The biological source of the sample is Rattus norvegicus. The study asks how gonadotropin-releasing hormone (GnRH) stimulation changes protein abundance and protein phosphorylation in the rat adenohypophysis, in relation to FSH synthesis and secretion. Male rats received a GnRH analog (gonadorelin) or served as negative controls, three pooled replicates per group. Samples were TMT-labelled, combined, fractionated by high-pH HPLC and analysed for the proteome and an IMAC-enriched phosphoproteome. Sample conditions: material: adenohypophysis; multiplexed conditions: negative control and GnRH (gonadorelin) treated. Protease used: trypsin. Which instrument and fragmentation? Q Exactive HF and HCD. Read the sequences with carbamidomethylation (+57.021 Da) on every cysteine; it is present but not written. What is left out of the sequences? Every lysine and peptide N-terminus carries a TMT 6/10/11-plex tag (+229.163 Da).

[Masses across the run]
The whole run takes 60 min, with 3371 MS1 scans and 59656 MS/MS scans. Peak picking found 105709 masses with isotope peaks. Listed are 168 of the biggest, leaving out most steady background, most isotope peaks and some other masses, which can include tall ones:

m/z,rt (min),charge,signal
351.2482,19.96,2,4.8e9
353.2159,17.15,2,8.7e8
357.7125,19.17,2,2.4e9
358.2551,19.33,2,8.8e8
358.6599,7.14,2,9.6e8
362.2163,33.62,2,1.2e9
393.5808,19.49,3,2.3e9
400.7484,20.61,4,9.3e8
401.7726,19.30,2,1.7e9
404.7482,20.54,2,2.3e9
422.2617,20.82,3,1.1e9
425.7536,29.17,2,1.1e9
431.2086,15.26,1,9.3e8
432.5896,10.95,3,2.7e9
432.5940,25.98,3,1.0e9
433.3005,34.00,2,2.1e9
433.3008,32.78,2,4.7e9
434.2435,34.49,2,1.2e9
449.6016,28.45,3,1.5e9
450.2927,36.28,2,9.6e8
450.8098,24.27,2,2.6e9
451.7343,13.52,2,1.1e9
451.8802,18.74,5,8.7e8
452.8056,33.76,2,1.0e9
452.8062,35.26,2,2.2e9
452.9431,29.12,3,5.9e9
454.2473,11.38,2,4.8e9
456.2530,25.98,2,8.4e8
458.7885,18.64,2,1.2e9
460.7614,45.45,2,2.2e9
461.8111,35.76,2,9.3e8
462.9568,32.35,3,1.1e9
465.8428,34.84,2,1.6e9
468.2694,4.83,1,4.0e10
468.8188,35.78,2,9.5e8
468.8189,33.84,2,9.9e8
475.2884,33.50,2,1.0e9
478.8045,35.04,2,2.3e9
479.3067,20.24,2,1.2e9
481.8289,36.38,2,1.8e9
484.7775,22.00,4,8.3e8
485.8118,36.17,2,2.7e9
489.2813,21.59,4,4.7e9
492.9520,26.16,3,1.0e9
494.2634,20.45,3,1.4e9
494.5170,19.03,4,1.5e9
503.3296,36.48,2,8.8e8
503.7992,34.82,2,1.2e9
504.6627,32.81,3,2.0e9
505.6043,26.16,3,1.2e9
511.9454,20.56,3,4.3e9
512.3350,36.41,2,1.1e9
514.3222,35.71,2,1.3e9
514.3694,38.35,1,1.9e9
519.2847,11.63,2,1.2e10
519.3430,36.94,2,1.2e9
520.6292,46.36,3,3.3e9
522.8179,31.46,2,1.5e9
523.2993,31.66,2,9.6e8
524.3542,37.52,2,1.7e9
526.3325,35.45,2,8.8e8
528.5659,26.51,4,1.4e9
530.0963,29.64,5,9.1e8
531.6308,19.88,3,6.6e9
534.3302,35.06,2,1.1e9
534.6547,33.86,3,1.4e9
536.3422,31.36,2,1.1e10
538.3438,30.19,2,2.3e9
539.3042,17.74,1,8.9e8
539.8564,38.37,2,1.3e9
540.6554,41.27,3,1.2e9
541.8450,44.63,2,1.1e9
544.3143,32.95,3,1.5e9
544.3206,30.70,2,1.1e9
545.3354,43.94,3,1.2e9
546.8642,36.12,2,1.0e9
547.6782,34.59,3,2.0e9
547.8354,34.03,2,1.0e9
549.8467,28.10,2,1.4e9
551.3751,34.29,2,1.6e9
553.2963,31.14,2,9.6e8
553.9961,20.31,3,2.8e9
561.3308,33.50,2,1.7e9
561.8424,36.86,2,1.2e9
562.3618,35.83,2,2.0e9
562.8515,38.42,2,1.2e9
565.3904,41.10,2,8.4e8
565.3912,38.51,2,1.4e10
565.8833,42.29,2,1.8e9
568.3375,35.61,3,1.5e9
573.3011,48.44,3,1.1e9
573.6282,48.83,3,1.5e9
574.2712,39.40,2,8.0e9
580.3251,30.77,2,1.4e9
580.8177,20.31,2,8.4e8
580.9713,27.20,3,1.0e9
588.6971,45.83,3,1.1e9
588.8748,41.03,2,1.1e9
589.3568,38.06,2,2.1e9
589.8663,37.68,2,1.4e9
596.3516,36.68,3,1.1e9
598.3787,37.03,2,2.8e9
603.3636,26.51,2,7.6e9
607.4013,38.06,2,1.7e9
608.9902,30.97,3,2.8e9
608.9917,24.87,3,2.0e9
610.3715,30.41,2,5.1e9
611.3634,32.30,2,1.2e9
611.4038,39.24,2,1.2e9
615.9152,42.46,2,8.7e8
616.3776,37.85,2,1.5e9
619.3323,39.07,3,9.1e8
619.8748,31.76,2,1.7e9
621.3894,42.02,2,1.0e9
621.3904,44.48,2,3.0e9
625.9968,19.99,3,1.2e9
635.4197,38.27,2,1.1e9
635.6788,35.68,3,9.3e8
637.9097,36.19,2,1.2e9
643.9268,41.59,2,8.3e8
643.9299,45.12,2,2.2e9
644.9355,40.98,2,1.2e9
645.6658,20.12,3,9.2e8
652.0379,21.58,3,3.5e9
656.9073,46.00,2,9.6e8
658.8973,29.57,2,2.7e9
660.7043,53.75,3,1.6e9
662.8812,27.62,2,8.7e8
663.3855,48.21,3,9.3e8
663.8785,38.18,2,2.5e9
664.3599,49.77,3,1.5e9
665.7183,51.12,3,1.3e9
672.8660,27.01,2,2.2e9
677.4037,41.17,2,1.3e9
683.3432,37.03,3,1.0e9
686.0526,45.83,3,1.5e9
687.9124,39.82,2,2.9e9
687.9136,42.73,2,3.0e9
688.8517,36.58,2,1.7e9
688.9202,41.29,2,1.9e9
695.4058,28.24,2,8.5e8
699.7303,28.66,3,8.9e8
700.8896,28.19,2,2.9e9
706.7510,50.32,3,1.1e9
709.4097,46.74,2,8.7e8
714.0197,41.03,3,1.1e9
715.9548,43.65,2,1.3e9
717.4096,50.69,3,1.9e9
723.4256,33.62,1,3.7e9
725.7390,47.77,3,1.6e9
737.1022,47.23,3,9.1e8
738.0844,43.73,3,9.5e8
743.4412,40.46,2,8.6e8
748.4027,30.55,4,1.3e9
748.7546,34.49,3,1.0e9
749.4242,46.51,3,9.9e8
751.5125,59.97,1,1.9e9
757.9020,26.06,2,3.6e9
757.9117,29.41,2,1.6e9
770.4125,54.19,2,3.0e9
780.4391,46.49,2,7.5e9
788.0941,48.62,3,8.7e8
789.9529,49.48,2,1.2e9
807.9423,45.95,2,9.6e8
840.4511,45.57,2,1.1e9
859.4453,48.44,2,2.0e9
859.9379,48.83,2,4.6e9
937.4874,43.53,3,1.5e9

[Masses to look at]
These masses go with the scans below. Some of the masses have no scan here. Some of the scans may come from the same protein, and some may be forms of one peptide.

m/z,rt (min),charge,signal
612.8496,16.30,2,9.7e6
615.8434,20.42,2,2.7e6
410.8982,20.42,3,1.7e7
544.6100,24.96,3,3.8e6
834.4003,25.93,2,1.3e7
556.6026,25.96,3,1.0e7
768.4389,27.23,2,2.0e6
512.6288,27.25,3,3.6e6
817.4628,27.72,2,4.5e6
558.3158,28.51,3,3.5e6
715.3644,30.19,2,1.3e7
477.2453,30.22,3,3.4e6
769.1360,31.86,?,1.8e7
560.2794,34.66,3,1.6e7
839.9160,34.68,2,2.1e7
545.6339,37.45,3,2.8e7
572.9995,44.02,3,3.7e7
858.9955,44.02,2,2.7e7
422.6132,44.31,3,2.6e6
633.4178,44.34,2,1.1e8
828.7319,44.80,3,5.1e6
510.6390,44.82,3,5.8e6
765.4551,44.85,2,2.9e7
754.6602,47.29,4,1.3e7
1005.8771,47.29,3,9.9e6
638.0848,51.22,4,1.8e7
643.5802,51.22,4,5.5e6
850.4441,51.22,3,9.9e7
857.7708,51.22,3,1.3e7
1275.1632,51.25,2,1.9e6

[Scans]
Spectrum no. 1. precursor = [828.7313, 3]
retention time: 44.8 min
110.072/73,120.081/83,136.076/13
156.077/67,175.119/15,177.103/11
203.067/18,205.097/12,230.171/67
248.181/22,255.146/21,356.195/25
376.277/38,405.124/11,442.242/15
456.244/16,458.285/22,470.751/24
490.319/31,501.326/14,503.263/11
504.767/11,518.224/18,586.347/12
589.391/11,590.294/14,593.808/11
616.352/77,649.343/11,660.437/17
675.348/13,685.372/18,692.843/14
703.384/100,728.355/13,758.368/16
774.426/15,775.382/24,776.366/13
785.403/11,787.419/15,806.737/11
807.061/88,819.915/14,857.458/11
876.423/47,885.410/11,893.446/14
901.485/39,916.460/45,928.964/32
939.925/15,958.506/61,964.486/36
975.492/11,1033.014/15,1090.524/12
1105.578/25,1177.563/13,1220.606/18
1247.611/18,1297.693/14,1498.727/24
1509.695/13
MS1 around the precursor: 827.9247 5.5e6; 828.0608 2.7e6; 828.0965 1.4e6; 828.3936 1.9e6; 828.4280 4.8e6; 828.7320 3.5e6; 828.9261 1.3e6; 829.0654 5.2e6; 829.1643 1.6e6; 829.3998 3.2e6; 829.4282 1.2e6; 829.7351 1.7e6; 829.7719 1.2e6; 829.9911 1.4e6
Leading candidate: TGLDSPTGFDSSDVTANSFTVH
Conf.: 0.99
Other possibilities: none found
Source protein: Fibronectin (Fn1, P04937)
Ions assigned: 156.077 (y1), 255.146 (y2), 356.195 (y3), 503.263 (y4), 590.294 (y5), 775.382 (y7), 876.423 (y8), 975.492 (y9), 1090.524 (y10), 1177.563 (y11), 501.326 (b3), 616.352 (b4), 703.384 (b5), 901.485 (b7), 958.506 (b8), 1105.578 (b9), 1220.606 (b10), 1509.695 (b13), 685.372 (b5-H2O), 177.103 (int(GF-CO)), 203.067 (int(DS)), 205.097 (int(GF)), 405.124 (int(DSSD)), 518.224 (int(PTGFD)), 110.072 (immonium H), 120.081 (immonium F), 230.171 (tag ion)

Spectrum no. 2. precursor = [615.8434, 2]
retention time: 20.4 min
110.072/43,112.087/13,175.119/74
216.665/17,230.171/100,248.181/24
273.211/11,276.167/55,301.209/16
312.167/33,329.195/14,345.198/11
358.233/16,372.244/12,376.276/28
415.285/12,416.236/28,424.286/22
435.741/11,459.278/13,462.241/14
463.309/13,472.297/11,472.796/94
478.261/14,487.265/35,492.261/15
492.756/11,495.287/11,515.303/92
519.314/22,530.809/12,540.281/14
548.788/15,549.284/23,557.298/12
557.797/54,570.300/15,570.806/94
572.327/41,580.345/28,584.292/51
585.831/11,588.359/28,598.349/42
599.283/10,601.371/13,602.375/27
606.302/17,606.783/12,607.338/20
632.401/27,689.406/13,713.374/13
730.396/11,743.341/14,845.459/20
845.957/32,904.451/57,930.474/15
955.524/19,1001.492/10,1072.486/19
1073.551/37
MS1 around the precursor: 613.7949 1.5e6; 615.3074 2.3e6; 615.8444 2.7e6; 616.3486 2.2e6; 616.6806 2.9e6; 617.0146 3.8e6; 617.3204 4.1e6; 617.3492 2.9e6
Leading candidate: AAFLHGETR
Conf.: 0.99
Other possibilities: none found
Source protein: Ribonuclease P/MRP subunit p30 (Rpp30, A0A8I6AG83)
Ions assigned: 175.119 (y1), 276.167 (y2), 599.283 (y5), 930.474 (y8), 301.209 (b1), 372.244 (b2), 519.314 (b3), 632.401 (b4), 955.524 (b7), 478.261 (b7 2+), 273.211 (a1), 607.338 (precursor-NH3 2+), 110.072 (immonium H), 112.087 (immonium R-NH3), 230.171 (tag ion)

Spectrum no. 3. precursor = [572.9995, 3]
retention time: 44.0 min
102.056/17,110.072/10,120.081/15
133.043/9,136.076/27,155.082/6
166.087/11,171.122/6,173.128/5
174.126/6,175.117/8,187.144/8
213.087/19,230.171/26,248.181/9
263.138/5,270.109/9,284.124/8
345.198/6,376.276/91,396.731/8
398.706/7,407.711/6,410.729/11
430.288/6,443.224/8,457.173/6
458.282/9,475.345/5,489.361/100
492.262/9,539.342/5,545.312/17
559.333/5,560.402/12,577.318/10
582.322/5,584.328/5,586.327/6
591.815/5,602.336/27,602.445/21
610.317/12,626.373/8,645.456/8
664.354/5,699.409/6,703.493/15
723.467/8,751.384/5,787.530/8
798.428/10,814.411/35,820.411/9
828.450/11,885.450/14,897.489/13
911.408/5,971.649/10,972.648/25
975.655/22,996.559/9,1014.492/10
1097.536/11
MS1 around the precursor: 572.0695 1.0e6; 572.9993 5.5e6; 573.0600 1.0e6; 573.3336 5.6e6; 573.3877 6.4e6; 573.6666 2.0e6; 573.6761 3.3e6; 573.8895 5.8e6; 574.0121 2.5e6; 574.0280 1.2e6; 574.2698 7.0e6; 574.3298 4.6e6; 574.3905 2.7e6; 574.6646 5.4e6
Leading candidate: DLSGPDAETLLK
Conf.: 0.99
Other possibilities: none found
Source protein: Tyrosine-protein phosphatase non-receptor type 6 (Ptpn6, P81718)
Ions assigned: 376.276 (y1), 489.361 (y2), 602.445 (y3), 703.493 (y4), 345.198 (b1), 458.282 (b2), 545.312 (b3), 602.336 (b4), 814.411 (b6), 885.450 (b7), 1014.492 (b8), 584.328 (b4-H2O), 1097.536 (b9-H2O), 430.288 (a2), 155.082 (int(GP)), 213.087 (int(PD)), 270.109 (int(GPD)), 284.124 (int(PDA)), 102.056 (immonium E), 230.171 (tag ion)

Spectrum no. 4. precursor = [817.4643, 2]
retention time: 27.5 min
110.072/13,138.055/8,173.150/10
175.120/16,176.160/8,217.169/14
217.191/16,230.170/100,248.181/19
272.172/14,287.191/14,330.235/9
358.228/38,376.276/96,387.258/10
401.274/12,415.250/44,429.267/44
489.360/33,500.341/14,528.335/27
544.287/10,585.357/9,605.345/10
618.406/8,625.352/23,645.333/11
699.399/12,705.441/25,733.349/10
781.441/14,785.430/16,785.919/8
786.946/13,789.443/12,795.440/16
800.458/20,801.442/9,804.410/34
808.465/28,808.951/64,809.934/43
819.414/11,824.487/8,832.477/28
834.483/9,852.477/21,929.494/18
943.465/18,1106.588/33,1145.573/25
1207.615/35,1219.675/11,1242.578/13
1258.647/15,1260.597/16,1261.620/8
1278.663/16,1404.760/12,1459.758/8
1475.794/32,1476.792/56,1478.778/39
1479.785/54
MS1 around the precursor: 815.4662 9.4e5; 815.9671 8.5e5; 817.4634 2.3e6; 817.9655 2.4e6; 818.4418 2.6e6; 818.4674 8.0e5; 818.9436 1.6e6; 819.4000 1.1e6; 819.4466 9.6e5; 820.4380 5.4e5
Leading candidate: GQIGNTESELK
Conf.: 0.99
Other possibilities: none found
Source protein: Ganglioside-induced differentiation-associated protein 1 (Gdap1, D4A5X7)
Ions assigned: 376.276 (y1), 489.360 (y2), 618.406 (y3), 705.441 (y4), 834.483 (y5), 1106.588 (y8), 1219.675 (y9), 287.191 (b1), 415.250 (b2), 528.335 (b3), 585.357 (b4), 699.399 (b5), 800.458 (b6), 929.494 (b7), 1145.573 (b9), 1258.647 (b10), 387.258 (a2), 500.341 (a3), 808.465 (precursor-H2O 2+), 808.951 (precursor-NH3 2+), 230.170 (tag ion)

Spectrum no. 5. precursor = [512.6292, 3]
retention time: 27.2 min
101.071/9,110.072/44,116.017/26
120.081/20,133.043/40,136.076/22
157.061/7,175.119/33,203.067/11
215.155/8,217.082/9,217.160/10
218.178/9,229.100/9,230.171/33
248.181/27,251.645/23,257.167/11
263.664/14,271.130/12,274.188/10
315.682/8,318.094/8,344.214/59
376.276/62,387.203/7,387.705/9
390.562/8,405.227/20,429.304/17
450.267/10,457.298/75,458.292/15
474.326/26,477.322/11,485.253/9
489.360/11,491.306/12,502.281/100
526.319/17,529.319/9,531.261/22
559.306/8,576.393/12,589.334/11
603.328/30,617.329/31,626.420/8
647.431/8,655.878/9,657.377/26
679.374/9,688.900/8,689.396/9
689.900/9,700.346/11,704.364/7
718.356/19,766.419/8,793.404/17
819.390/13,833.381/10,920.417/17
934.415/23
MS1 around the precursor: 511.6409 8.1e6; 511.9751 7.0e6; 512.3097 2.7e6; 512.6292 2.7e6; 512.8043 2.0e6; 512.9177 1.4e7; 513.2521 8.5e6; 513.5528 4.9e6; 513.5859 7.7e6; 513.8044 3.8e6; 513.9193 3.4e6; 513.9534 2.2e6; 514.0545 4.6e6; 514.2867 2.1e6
Leading candidate: VEAQLSSDTK
Conf.: 0.90
Other possibilities: none found
Source protein: Inhibitor of nuclear factor kappa-B kinase-interacting protein (Ikbip, Q5EAJ6)
Ions assigned: 376.276 (y1), 477.322 (y2), 679.374 (y4), 766.419 (y5), 529.319 (b3), 657.377 (b4), 101.071 (immonium Q), 230.171 (tag ion)
Probably mixed in: NLCSDDTPMVR (3+, m/z 512.92): 175.119 (y1), 274.188 (y2), 405.227 (y3), 457.298 (b2), 502.281 (y4), 603.328 (y5), 617.329 (b3), 704.364 (b4), 718.356 (y6), 819.390 (b5), 833.381 (y7), 920.417 (y8), 934.415 (b6)

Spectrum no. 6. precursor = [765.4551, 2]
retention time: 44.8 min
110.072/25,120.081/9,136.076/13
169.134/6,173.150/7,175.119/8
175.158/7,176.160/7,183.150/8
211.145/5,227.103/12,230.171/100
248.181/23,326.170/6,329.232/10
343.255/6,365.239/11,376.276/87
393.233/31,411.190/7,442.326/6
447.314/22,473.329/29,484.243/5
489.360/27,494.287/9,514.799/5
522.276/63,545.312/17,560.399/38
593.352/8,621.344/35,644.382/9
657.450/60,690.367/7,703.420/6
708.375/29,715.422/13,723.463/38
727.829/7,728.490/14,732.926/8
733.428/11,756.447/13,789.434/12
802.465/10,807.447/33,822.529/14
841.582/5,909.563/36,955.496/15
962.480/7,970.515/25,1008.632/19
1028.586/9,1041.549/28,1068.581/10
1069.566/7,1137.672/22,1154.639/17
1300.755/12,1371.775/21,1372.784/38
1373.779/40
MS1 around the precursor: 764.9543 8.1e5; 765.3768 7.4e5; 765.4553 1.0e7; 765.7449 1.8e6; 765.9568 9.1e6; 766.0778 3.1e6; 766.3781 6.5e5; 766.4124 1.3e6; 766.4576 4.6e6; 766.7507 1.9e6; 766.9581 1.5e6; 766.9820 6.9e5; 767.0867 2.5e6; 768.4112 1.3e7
Leading candidate: YEVSVYALK
Conf.: 0.99
Other possibilities: none found
Source protein: Fibronectin (Fn1, P04937)
Ions assigned: 376.276 (y1), 489.360 (y2), 560.399 (y3), 723.463 (y4), 822.529 (y5), 909.563 (y6), 1008.632 (y7), 1137.672 (y8), 393.233 (b1), 522.276 (b2), 621.344 (b3), 708.375 (b4), 807.447 (b5), 970.515 (b6), 1041.549 (b7), 1154.639 (b8), 690.367 (b4-H2O), 789.434 (b5-H2O), 365.239 (a1), 494.287 (a2), 593.352 (a3), 756.447 (precursor-H2O 2+), 136.076 (immonium Y), 230.171 (tag ion)

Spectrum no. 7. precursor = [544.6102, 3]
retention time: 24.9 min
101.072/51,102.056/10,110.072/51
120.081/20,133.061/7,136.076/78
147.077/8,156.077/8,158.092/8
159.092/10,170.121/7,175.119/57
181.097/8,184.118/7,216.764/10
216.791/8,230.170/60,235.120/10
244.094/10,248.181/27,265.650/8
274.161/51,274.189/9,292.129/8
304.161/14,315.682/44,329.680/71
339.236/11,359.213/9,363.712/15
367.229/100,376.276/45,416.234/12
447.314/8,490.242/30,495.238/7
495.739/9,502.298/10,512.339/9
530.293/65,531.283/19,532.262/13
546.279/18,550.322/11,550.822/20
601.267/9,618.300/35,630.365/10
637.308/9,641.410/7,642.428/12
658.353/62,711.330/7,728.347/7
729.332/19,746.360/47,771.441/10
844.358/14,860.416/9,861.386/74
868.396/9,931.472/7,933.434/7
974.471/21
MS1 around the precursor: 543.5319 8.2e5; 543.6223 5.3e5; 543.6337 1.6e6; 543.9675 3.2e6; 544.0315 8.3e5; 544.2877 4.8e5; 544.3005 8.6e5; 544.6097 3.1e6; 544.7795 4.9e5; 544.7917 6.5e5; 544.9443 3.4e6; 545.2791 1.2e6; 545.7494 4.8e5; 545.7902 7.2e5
Leading candidate: HYQIN[Deamidated]QQWER
Conf.: 0.99
Other possibilities: none found
Source protein: Fibronectin (Fn1, P04937)
Ions assigned: 175.119 (y1), 304.161 (y2), 490.242 (y3), 618.300 (y4), 746.360 (y5), 861.386 (y6), 974.471 (y7), 367.229 (b1), 184.118 (b1 2+), 530.293 (b2), 265.650 (b2 2+), 658.353 (b3), 329.680 (b3 2+), 771.441 (b4), 158.092 (y1-NH3), 728.347 (y5-H2O), 729.332 (y5-NH3), 844.358 (y6-NH3), 339.236 (a1), 502.298 (a2), 244.094 (int(N[Deamidated]Q)), 292.129 (int(YQ)), 101.072 (immonium Q), 102.056 (immonium E), 110.072 (immonium H), 136.076 (immonium Y), 159.092 (immonium W), 230.170 (tag ion)

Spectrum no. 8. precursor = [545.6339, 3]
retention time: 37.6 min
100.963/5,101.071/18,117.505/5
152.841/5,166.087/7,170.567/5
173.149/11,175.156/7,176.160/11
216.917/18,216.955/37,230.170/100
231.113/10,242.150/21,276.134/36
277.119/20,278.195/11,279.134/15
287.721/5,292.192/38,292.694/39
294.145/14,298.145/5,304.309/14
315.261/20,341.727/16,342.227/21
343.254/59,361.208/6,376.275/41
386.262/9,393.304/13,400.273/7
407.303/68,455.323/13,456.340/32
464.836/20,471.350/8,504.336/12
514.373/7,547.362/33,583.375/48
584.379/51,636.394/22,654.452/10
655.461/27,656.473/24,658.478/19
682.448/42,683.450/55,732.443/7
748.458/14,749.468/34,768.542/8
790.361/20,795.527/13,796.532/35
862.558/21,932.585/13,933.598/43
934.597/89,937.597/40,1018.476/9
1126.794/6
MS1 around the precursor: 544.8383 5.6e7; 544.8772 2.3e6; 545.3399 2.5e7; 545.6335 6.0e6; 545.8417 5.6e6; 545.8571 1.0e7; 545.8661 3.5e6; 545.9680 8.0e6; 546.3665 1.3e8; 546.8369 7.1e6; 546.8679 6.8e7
Leading candidate: GLDCDIDIQK
Conf.: 0.75
Other possibilities: none found
Source protein: Tyrosine-protein phosphatase non-receptor type 6 (Ptpn6, P81718), if the peptide is right
Ions assigned: 376.275 (y1), 504.336 (y2), 732.443 (y4), 400.273 (b2), 790.361 (b5), 1018.476 (b7), 101.071 (immonium Q), 230.170 (tag ion)

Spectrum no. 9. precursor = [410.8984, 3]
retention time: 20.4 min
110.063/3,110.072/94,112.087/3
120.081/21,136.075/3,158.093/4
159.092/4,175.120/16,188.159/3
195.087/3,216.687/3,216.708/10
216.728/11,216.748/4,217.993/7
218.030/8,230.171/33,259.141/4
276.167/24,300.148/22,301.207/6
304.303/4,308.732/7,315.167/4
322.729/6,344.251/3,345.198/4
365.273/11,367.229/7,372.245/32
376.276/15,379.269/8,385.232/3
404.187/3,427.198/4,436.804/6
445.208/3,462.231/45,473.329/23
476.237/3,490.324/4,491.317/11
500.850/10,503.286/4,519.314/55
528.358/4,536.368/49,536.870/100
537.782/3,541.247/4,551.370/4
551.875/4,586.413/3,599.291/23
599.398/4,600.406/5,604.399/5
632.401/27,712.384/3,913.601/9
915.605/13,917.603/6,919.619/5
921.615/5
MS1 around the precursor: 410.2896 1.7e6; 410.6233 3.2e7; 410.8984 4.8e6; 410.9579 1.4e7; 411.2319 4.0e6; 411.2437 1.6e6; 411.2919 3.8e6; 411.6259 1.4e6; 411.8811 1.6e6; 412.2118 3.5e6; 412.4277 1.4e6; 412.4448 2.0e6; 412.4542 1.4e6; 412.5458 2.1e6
The same neutral mass as scan 2, at another charge and at about the same time. Shared peaks include scan 2's b1, b2, b3, b4, y1, y2 and y5.
Leading candidate: AAFLHGETR
Conf.: 0.99
Other possibilities: none found
Source protein: Ribonuclease P/MRP subunit p30 (Rpp30, A0A8I6AG83)
Ions assigned: 175.120 (y1), 276.167 (y2), 462.231 (y4), 599.291 (y5), 300.148 (y5 2+), 301.207 (b1), 372.245 (b2), 519.314 (b3), 632.401 (b4), 385.232 (b5 2+), 158.093 (y1-NH3), 259.141 (y2-NH3), 445.208 (y4-NH3), 344.251 (a2), 491.317 (a3), 604.399 (a4), 195.087 (int(HG)), 110.072 (immonium H), 112.087 (immonium R-NH3), 120.081 (immonium F), 230.171 (tag ion)

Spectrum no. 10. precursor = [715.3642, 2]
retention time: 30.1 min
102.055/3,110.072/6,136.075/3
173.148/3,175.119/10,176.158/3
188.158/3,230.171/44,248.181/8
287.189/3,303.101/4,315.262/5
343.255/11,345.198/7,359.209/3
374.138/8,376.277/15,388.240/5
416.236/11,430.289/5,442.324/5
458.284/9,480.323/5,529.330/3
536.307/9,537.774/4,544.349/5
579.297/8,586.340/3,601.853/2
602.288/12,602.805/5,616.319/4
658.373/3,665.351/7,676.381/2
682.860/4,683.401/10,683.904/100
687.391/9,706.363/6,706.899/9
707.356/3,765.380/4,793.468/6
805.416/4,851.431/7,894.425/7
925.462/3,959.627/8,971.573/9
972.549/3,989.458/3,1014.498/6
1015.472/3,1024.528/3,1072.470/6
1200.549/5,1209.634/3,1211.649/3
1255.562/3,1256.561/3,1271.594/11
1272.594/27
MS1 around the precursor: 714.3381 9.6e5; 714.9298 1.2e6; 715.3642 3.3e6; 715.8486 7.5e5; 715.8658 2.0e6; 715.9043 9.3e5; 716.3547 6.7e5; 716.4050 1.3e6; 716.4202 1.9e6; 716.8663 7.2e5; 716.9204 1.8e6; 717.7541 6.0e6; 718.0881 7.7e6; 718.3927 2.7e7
Leading candidate: GEYWECK
Conf.: 0.99
Other possibilities: none found
Source protein: Oxysterol-binding protein (Osbp, D4A9D8)
Ions assigned: 376.277 (y1), 536.307 (y2), 665.351 (y3), 851.431 (y4), 1014.498 (y5), 287.189 (b1), 416.236 (b2), 579.297 (b3), 765.380 (b4), 894.425 (b5), 388.240 (a2), 706.363 (precursor-H2O 2+), 102.055 (immonium E), 136.075 (immonium Y), 230.171 (tag ion)

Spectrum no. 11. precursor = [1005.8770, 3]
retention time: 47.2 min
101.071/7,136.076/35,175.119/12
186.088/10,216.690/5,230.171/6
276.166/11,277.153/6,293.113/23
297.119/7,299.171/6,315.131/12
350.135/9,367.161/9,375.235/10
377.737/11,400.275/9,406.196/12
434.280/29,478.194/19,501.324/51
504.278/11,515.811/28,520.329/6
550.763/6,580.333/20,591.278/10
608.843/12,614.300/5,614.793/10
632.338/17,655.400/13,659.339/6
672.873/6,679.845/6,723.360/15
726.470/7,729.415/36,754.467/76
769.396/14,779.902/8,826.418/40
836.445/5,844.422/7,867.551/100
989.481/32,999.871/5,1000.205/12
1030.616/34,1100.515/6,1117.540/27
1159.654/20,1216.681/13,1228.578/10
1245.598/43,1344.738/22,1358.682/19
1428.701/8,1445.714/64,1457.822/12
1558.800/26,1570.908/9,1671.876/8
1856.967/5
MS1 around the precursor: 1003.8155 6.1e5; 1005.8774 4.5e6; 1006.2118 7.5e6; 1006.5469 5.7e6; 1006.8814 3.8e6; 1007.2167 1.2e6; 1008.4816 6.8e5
Leading candidate: GLTPGVIYEGQLISIQQYGHQEVTR
Conf.: 0.99
Other possibilities: none found
Source protein: Fibronectin (Fn1, P04937)
Ions assigned: 175.119 (y1), 276.166 (y2), 375.235 (y3), 504.278 (y4), 632.338 (y5), 769.396 (y6), 826.418 (y7), 989.481 (y8), 1117.540 (y9), 1245.598 (y10), 1358.682 (y11), 679.845 (y11 2+), 1445.714 (y12), 723.360 (y12 2+), 1558.800 (y13), 779.902 (y13 2+), 1671.876 (y14), 836.445 (y14 2+), 1856.967 (y16), 400.275 (b2), 501.324 (b3), 655.400 (b5), 754.467 (b6), 867.551 (b7), 1030.616 (b8), 1159.654 (b9), 1216.681 (b10), 1344.738 (b11), 1457.822 (b12), 1570.908 (b13), 1100.515 (y9-NH3), 550.763 (y9-NH3 2+), 1228.578 (y10-NH3), 614.300 (y10-H2O 2+), 614.793 (y10-NH3 2+), 1428.701 (y12-NH3), 726.470 (a6), 999.871 (precursor-H2O 3+), 1000.205 (precursor-NH3 3+), 186.088 (int(GQ)), 277.153 (int(IY)), 293.113 (int(YE)), 297.119 (int(EGQ-H2O)), 299.171 (int(GQL)), 315.131 (int(EGQ)), 350.135 (int(YEG)), 406.196 (int(IYE)), 478.194 (int(YEGQ)), 659.339 (int(PGVIYE)), 101.071 (immonium Q), 136.076 (immonium Y), 230.171 (tag ion)

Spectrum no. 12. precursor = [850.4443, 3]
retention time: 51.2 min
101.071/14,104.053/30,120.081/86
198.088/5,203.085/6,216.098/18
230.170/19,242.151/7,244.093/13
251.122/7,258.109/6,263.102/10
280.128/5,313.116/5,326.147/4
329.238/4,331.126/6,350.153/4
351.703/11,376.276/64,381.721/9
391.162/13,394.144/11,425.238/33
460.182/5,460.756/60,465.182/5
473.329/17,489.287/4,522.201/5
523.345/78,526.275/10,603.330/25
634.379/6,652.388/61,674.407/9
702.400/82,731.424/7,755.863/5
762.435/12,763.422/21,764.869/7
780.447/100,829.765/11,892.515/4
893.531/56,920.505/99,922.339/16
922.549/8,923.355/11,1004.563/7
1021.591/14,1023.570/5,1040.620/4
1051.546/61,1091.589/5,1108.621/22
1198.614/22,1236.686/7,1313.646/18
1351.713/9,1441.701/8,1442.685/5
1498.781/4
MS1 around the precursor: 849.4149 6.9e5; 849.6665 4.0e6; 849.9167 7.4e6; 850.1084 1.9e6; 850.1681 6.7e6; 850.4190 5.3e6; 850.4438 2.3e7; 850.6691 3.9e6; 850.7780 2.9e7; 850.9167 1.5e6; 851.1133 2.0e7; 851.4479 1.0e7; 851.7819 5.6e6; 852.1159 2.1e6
Leading candidate: ATSNVFAMFDQSQIQEFK
Conf.: 0.99
Other possibilities: none found
Source protein: Myosin regulatory light chain RLC-A (Rlc-a, P13832) (or a close relative)
Ions assigned: 376.276 (y1), 523.345 (y2), 652.388 (y3), 780.447 (y4), 893.531 (y5), 1021.591 (y6), 1108.621 (y7), 1236.686 (y8), 1351.713 (y9), 1498.781 (y10), 489.287 (b3), 603.330 (b4), 702.400 (b5), 920.505 (b7), 1051.546 (b8), 1198.614 (b9), 1313.646 (b10), 1441.701 (b11), 634.379 (y3-H2O), 762.435 (y4-H2O), 763.422 (y4-NH3), 381.721 (y4-H2O 2+), 1004.563 (y6-NH3), 1091.589 (y7-NH3), 674.407 (a5), 892.515 (a7), 198.088 (int(QS-H2O)), 203.085 (int(AM)), 216.098 (int(QS)), 242.151 (int(QI)), 244.093 (int(DQ)), 258.109 (int(QE)), 263.102 (int(FD)), 313.116 (int(DQS-H2O)), 331.126 (int(DQS)), 350.153 (int(FAM)), 391.162 (int(FDQ)), 394.144 (int(MFD)), 465.182 (int(AMFD)), 522.201 (int(MFDQ)), 101.071 (immonium Q), 104.053 (immonium M), 120.081 (immonium F), 230.170 (tag ion)

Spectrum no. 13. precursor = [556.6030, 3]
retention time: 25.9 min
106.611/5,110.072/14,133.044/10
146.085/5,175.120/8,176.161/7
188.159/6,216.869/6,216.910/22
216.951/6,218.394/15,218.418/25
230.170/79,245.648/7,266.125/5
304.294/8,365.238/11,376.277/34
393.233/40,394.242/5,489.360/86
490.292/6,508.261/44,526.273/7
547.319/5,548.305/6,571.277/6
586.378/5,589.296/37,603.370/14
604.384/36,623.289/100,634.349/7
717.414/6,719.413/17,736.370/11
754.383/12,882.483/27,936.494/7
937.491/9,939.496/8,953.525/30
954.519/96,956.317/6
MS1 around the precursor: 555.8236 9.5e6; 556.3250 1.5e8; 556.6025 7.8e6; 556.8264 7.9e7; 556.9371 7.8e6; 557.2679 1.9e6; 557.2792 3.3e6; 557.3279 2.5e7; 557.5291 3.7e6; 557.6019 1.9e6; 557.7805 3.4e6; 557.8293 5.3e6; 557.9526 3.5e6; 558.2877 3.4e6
Leading candidate: YPLNCSDPTSER
Conf.: 0.90
Other possibilities: none found
Source protein: Tyrosine-protein phosphatase non-receptor type 6 (Ptpn6, P81718)
Ions assigned: 175.120 (y1), 589.296 (y5), 393.233 (b1), 490.292 (b2), 603.370 (b3), 717.414 (b4), 571.277 (y5-H2O), 365.238 (a1), 133.044 (immonium C(cam)), 230.170 (tag ion)

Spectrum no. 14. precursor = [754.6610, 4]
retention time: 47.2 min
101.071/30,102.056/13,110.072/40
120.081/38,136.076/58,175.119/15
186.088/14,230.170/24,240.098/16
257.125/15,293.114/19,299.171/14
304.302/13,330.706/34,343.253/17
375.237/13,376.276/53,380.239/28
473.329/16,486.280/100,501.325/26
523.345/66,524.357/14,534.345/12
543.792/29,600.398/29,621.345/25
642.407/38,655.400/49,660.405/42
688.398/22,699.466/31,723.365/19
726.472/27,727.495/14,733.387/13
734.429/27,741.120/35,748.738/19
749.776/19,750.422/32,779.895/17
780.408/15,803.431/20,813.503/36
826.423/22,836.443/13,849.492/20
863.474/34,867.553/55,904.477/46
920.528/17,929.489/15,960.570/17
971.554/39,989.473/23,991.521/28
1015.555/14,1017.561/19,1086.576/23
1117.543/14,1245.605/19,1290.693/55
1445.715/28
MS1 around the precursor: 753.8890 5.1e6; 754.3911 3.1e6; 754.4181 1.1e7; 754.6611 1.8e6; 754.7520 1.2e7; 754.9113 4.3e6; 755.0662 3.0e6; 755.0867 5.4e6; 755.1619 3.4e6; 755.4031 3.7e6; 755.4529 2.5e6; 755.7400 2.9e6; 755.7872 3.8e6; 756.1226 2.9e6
Same neutral mass as scan 11, at another charge and at about the same time. Recurring here: that scan's y7, y8, y9, y10, y12, y12 2+, y13 2+ and y14 2+.
Leading candidate: GLTPGVIYEGQLISIQQYGHQEVTR
Conf.: 0.98
Other possibilities: none found
Source protein: Fibronectin (Fn1, P04937)
Ions assigned: 175.119 (y1), 375.237 (y3), 826.423 (y7), 989.473 (y8), 1117.543 (y9), 1245.605 (y10), 1445.715 (y12), 723.365 (y12 2+), 779.895 (y13 2+), 836.443 (y14 2+), 501.325 (b3), 655.400 (b5), 867.553 (b7), 473.329 (a3), 299.171 (int(GQL)), 101.071 (immonium Q), 102.056 (immonium E), 110.072 (immonium H), 136.076 (immonium Y), 230.170 (tag ion)

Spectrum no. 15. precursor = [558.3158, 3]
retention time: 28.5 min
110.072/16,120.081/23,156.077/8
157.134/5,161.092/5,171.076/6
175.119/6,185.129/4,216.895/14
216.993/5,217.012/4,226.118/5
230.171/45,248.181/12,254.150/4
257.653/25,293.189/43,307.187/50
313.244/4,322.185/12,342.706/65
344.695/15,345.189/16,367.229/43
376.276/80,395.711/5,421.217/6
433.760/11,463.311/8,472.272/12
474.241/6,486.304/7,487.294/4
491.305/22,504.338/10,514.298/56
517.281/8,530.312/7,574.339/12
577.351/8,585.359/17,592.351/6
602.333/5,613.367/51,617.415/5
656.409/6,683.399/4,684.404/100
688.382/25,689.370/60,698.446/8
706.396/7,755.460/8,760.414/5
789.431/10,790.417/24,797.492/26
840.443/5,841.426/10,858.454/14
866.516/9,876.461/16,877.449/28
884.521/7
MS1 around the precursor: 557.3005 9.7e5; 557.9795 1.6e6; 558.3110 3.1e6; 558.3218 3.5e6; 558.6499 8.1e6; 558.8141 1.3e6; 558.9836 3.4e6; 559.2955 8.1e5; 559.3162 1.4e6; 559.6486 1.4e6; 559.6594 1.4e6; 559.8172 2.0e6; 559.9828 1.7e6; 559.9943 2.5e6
Leading candidate: NQLLGPDENSK
Conf.: 0.99
Other possibilities: none found
Source protein: Tyrosine-protein phosphatase non-receptor type 6 (Ptpn6, P81718)
Ions assigned: 376.276 (y1), 463.311 (y2), 577.351 (y3), 706.396 (y4), 472.272 (b2), 585.359 (b3), 698.446 (b4), 755.460 (b5), 688.382 (y4-H2O), 689.370 (y4-NH3), 344.695 (y4-H2O 2+), 345.189 (y4-NH3 2+), 230.171 (tag ion)

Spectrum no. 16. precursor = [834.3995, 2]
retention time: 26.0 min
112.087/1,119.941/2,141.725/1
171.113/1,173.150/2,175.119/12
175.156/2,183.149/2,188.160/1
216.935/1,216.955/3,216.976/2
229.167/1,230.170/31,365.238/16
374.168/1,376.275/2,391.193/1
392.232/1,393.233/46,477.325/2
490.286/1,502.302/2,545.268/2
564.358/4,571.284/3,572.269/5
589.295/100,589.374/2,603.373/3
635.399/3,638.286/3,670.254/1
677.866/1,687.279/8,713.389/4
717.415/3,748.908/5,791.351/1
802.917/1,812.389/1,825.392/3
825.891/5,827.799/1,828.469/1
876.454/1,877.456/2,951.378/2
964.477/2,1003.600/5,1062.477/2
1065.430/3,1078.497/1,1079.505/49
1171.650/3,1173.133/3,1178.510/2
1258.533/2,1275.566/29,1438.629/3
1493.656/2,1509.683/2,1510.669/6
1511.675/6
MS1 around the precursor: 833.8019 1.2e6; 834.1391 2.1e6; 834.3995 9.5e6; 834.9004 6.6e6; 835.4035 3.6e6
Same neutral mass as scan 13, in a different charge state and at about the same time. Recurring here: scan 13's b1, b2, b3, b4, y1 and y5.
Leading candidate: YPLNCSDPTSER
Conf.: 0.99
Other possibilities: none found
Source protein: Tyrosine-protein phosphatase non-receptor type 6 (Ptpn6, P81718)
Ions assigned: 175.119 (y1), 391.193 (y3), 589.295 (y5), 791.351 (y7), 951.378 (y8), 1065.430 (y9), 1178.510 (y10), 1275.566 (y11), 638.286 (y11 2+), 393.233 (b1), 490.286 (b2), 603.373 (b3), 717.415 (b4), 964.477 (b6), 1079.505 (b7), 374.168 (y3-NH3), 571.284 (y5-H2O), 572.269 (y5-NH3), 1258.533 (y11-NH3), 1062.477 (b7-NH3), 365.238 (a1), 825.392 (precursor-H2O 2+), 825.891 (precursor-NH3 2+), 687.279 (int(PLNCSD)), 112.087 (immonium R-NH3), 230.170 (tag ion)

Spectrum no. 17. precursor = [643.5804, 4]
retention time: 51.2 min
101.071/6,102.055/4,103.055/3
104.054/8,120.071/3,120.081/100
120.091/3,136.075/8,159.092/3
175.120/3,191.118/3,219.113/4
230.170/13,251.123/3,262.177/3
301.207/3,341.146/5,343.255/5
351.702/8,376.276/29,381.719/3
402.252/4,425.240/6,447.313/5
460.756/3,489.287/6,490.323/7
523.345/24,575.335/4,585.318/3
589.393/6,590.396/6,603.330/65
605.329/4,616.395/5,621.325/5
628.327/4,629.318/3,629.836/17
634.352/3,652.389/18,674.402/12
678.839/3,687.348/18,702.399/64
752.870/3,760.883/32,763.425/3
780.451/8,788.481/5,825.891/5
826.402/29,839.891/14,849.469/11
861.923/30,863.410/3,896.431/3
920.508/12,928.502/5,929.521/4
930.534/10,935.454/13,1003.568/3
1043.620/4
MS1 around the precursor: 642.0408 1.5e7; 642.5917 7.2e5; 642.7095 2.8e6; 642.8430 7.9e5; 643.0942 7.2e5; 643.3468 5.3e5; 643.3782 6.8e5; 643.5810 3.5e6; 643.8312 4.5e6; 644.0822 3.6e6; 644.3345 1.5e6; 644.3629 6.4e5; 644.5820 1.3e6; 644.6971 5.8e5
Relative to scan 12, the neutral mass is about 21.98 Da heavier. The peaks in common include that scan's b3, b4, b5, b7, y1, y2, y3 and y4.
Leading candidate: ATSNVFAMFDQSQIQEFK and a sodium ion in place of a proton (+21.982 Da), position not fixed by the fragments
Conf.: 0.90
Other possibilities: none found
Source protein: Myosin regulatory light chain RLC-A (Rlc-a, P13832) (or a close relative)
Ions assigned: 376.276 (y1), 523.345 (y2), 262.177 (y2 2+), 652.389 (y3), 780.451 (y4), 687.348 (y9 2+), 760.883 (y10 2+), 826.402 (y11 2+), 861.923 (y12 2+), 935.454 (y13 2+), 301.207 (b1), 402.252 (b2), 489.287 (b3), 603.330 (b4), 702.399 (b5), 849.469 (b6), 920.508 (b7), 763.425 (y4-NH3), 381.719 (y4-H2O 2+), 1003.568 (y6-H2O), 678.839 (y9-NH3 2+), 585.318 (b4-H2O), 575.335 (a4), 674.402 (a5), 191.118 (int(FA-CO)), 219.113 (int(FA)), 101.071 (immonium Q), 102.055 (immonium E), 104.054 (immonium M), 120.081 (immonium F), 230.170 (tag ion)

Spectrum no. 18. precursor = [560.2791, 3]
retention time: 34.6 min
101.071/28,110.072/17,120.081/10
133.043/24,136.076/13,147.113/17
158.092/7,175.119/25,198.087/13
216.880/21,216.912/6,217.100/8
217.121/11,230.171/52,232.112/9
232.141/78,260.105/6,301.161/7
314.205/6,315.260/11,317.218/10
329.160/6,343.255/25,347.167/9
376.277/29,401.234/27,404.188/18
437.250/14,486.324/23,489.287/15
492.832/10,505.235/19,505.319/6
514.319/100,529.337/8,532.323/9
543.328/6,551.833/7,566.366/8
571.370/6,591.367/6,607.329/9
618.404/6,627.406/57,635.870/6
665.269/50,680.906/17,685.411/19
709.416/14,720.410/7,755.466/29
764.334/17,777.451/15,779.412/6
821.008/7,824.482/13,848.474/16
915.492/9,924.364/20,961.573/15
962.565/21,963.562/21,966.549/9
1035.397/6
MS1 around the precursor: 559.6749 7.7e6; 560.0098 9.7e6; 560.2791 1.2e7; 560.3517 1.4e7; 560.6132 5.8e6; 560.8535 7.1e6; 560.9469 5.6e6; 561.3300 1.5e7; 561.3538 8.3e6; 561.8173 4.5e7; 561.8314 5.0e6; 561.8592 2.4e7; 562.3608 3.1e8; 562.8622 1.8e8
Leading candidate: GNLLQCVCTGN[Deamidated]GR
Conf.: 0.99
Other possibilities: none found
Source protein: Fibronectin (Fn1, P04937)
Ions assigned: 175.119 (y1), 232.141 (y2), 347.167 (y3), 404.188 (y4), 505.235 (y5), 665.269 (y6), 764.334 (y7), 924.364 (y8), 401.234 (b2), 514.319 (b3), 627.406 (b4), 755.466 (b5), 915.492 (b6), 158.092 (y1-NH3), 1035.397 (y9-NH3), 486.324 (a3), 232.112 (int(CV-CO)), 260.105 (int(CV)), 101.071 (immonium Q), 133.043 (immonium C(cam)), 230.171 (tag ion)

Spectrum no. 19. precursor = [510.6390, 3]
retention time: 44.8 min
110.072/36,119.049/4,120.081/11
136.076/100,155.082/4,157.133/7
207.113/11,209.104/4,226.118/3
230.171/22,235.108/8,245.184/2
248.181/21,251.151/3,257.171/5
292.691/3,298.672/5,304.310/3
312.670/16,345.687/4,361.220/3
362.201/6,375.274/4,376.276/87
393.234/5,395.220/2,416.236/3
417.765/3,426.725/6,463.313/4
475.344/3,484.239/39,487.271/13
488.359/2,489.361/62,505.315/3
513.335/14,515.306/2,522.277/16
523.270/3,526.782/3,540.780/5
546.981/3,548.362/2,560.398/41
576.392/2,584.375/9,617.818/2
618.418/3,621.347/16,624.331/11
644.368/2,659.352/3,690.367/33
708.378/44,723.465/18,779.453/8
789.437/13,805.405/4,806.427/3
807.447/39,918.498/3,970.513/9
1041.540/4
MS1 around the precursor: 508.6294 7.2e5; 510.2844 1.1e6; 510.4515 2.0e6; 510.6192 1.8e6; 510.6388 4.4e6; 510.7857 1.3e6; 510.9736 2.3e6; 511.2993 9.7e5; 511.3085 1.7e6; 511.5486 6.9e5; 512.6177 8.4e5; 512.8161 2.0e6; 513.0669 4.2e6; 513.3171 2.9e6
Same neutral mass as scan 6, at another charge and at about the same time. Recurring here: that scan's b4, b5, b6, b7, y1, y2, y3 and y4.
Leading candidate: YEVSVYALK
Conf.: 0.99
Other possibilities: none found
Source protein: Fibronectin (Fn1, P04937)
Ions assigned: 376.276 (y1), 489.361 (y2), 245.184 (y2 2+), 560.398 (y3), 723.465 (y4), 393.234 (b1), 522.277 (b2), 621.347 (b3), 708.378 (b4), 807.447 (b5), 970.513 (b6), 1041.540 (b7), 690.367 (b4-H2O), 789.437 (b5-H2O), 779.453 (a5), 207.113 (int(YA-CO)), 235.108 (int(YA)), 136.076 (immonium Y), 230.171 (tag ion)

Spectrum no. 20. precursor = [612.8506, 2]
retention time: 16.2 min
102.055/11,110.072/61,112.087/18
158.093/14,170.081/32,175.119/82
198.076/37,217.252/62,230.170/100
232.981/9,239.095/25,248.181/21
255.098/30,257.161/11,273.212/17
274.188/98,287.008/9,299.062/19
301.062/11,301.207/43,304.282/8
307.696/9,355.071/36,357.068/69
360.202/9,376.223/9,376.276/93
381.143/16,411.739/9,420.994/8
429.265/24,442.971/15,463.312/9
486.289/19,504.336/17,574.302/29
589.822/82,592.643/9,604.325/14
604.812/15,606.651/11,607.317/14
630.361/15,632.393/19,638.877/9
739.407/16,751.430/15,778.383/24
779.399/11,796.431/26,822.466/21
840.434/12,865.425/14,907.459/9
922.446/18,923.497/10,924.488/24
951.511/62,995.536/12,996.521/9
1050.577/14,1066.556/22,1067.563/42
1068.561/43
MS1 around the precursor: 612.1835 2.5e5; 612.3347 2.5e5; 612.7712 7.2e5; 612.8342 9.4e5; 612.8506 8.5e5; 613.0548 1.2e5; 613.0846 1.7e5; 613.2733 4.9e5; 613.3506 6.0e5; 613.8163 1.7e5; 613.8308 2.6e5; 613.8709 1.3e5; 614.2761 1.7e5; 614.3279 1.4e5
Leading candidate: AQGPPAAEVR
Conf.: 0.99
Other possibilities: none found
Source protein: Ganglioside-induced differentiation-associated protein 1 (Gdap1, D4A5X7)
Ions assigned: 175.119 (y1), 274.188 (y2), 739.407 (y7), 796.431 (y8), 924.488 (y9), 301.207 (b1), 429.265 (b2), 486.289 (b3), 751.430 (b6), 822.466 (b7), 951.511 (b8), 1050.577 (b9), 158.093 (y1-NH3), 257.161 (y2-NH3), 779.399 (y8-NH3), 907.459 (y9-NH3), 273.212 (a1), 102.055 (immonium E), 112.087 (immonium R-NH3), 230.170 (tag ion)

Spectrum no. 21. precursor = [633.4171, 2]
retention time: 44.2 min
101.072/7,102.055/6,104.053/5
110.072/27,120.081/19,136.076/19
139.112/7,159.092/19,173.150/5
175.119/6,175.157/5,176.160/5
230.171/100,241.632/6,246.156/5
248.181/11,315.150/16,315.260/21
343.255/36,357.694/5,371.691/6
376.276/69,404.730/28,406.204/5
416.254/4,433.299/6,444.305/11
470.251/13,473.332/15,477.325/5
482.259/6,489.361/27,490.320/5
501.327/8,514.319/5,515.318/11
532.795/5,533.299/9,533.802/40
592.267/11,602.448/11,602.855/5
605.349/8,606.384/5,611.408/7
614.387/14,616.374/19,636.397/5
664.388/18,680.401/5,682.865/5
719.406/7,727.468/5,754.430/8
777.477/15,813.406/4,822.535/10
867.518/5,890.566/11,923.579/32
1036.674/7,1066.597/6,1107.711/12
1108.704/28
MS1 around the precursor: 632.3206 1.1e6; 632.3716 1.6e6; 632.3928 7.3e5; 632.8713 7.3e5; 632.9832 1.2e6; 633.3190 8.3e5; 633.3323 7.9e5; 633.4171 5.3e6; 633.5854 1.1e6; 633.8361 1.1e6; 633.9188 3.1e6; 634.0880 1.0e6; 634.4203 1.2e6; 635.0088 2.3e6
Leading candidate: ITGYIIK
Conf.: 0.99
Other possibilities: none found
Source protein: Fibronectin (Fn1, P04937)
Ions assigned: 376.276 (y1), 489.361 (y2), 602.448 (y3), 822.535 (y5), 923.579 (y6), 343.255 (b1), 444.305 (b2), 501.327 (b3), 664.388 (b4), 777.477 (b5), 890.566 (b6), 315.260 (a1), 473.332 (a3), 636.397 (a4), 136.076 (immonium Y), 230.171 (tag ion)

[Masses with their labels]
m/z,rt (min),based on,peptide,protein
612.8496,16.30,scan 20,AQGPPAAEVR,Gdap1
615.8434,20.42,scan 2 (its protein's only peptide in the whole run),AAFLHGETR,Rpp30 (rests on one peptide)
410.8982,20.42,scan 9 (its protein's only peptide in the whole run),AAFLHGETR,Rpp30 (rests on one peptide)
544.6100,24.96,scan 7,HYQIN[Deamidated]QQWER,Fn1
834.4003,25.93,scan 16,YPLNCSDPTSER,Ptpn6
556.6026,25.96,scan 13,YPLNCSDPTSER,Ptpn6
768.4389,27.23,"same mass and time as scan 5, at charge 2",VEAQLSSDTK,Ikbip
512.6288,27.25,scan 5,VEAQLSSDTK,Ikbip
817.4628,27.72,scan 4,GQIGNTESELK,Gdap1
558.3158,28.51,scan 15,NQLLGPDENSK,Ptpn6
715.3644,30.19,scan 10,GEYWECK,Osbp
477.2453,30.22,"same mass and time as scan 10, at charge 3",GEYWECK,Osbp
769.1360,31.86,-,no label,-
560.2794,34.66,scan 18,GNLLQCVCTGN[Deamidated]GR,Fn1
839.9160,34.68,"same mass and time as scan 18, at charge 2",GNLLQCVCTGN[Deamidated]GR,Fn1
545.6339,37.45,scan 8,GLDCDIDIQK (uncertain),"Ptpn6, if the peptide is right"
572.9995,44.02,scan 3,DLSGPDAETLLK,Ptpn6
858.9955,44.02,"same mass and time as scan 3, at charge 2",DLSGPDAETLLK,Ptpn6
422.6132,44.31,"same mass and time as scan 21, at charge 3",ITGYIIK,Fn1
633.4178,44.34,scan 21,ITGYIIK,Fn1
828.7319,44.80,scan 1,TGLDSPTGFDSSDVTANSFTVH,Fn1
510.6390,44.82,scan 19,YEVSVYALK,Fn1
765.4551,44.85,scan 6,YEVSVYALK,Fn1
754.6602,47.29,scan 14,GLTPGVIYEGQLISIQQYGHQEVTR,Fn1
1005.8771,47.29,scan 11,GLTPGVIYEGQLISIQQYGHQEVTR,Fn1
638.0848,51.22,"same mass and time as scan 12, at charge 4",ATSNVFAMFDQSQIQEFK,Rlc-a (or a close relative)
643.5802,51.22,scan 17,"ATSNVFAMFDQSQIQEFK plus a sodium ion in place of a proton (+21.982 Da), site not determined",Rlc-a (or a close relative)
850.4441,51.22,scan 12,ATSNVFAMFDQSQIQEFK,Rlc-a (or a close relative)
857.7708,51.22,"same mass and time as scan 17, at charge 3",ATSNVFAMFDQSQIQEFK with a sodium ion in place of a proton (+21.982 Da) (unlocalised),Rlc-a (or a close relative)
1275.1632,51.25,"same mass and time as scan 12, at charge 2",ATSNVFAMFDQSQIQEFK,Rlc-a (or a close relative)

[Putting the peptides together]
- Scans 1, 6, 7, 11, 14, 18, 19 and 21: 6 peptides of Fibronectin (Fn1, P04937). These scans cover residues 59-68, 254-266, 670-694, 1446-1467, 1878-1886 and 2020-2026 of its 2477 residues.
- Scans 3, 13, 15 and 16: 3 peptides of Tyrosine-protein phosphatase non-receptor type 6 (Ptpn6, P81718). These scans cover residues 10-21, 100-111 and 311-321 of its 613 residues. Scan 8 may belong here too.
- Scans 4 and 20: 2 peptides of Ganglioside-induced differentiation-associated protein 1 (Gdap1, D4A5X7). These scans cover residues 80-89 and 226-236 of its 422 residues.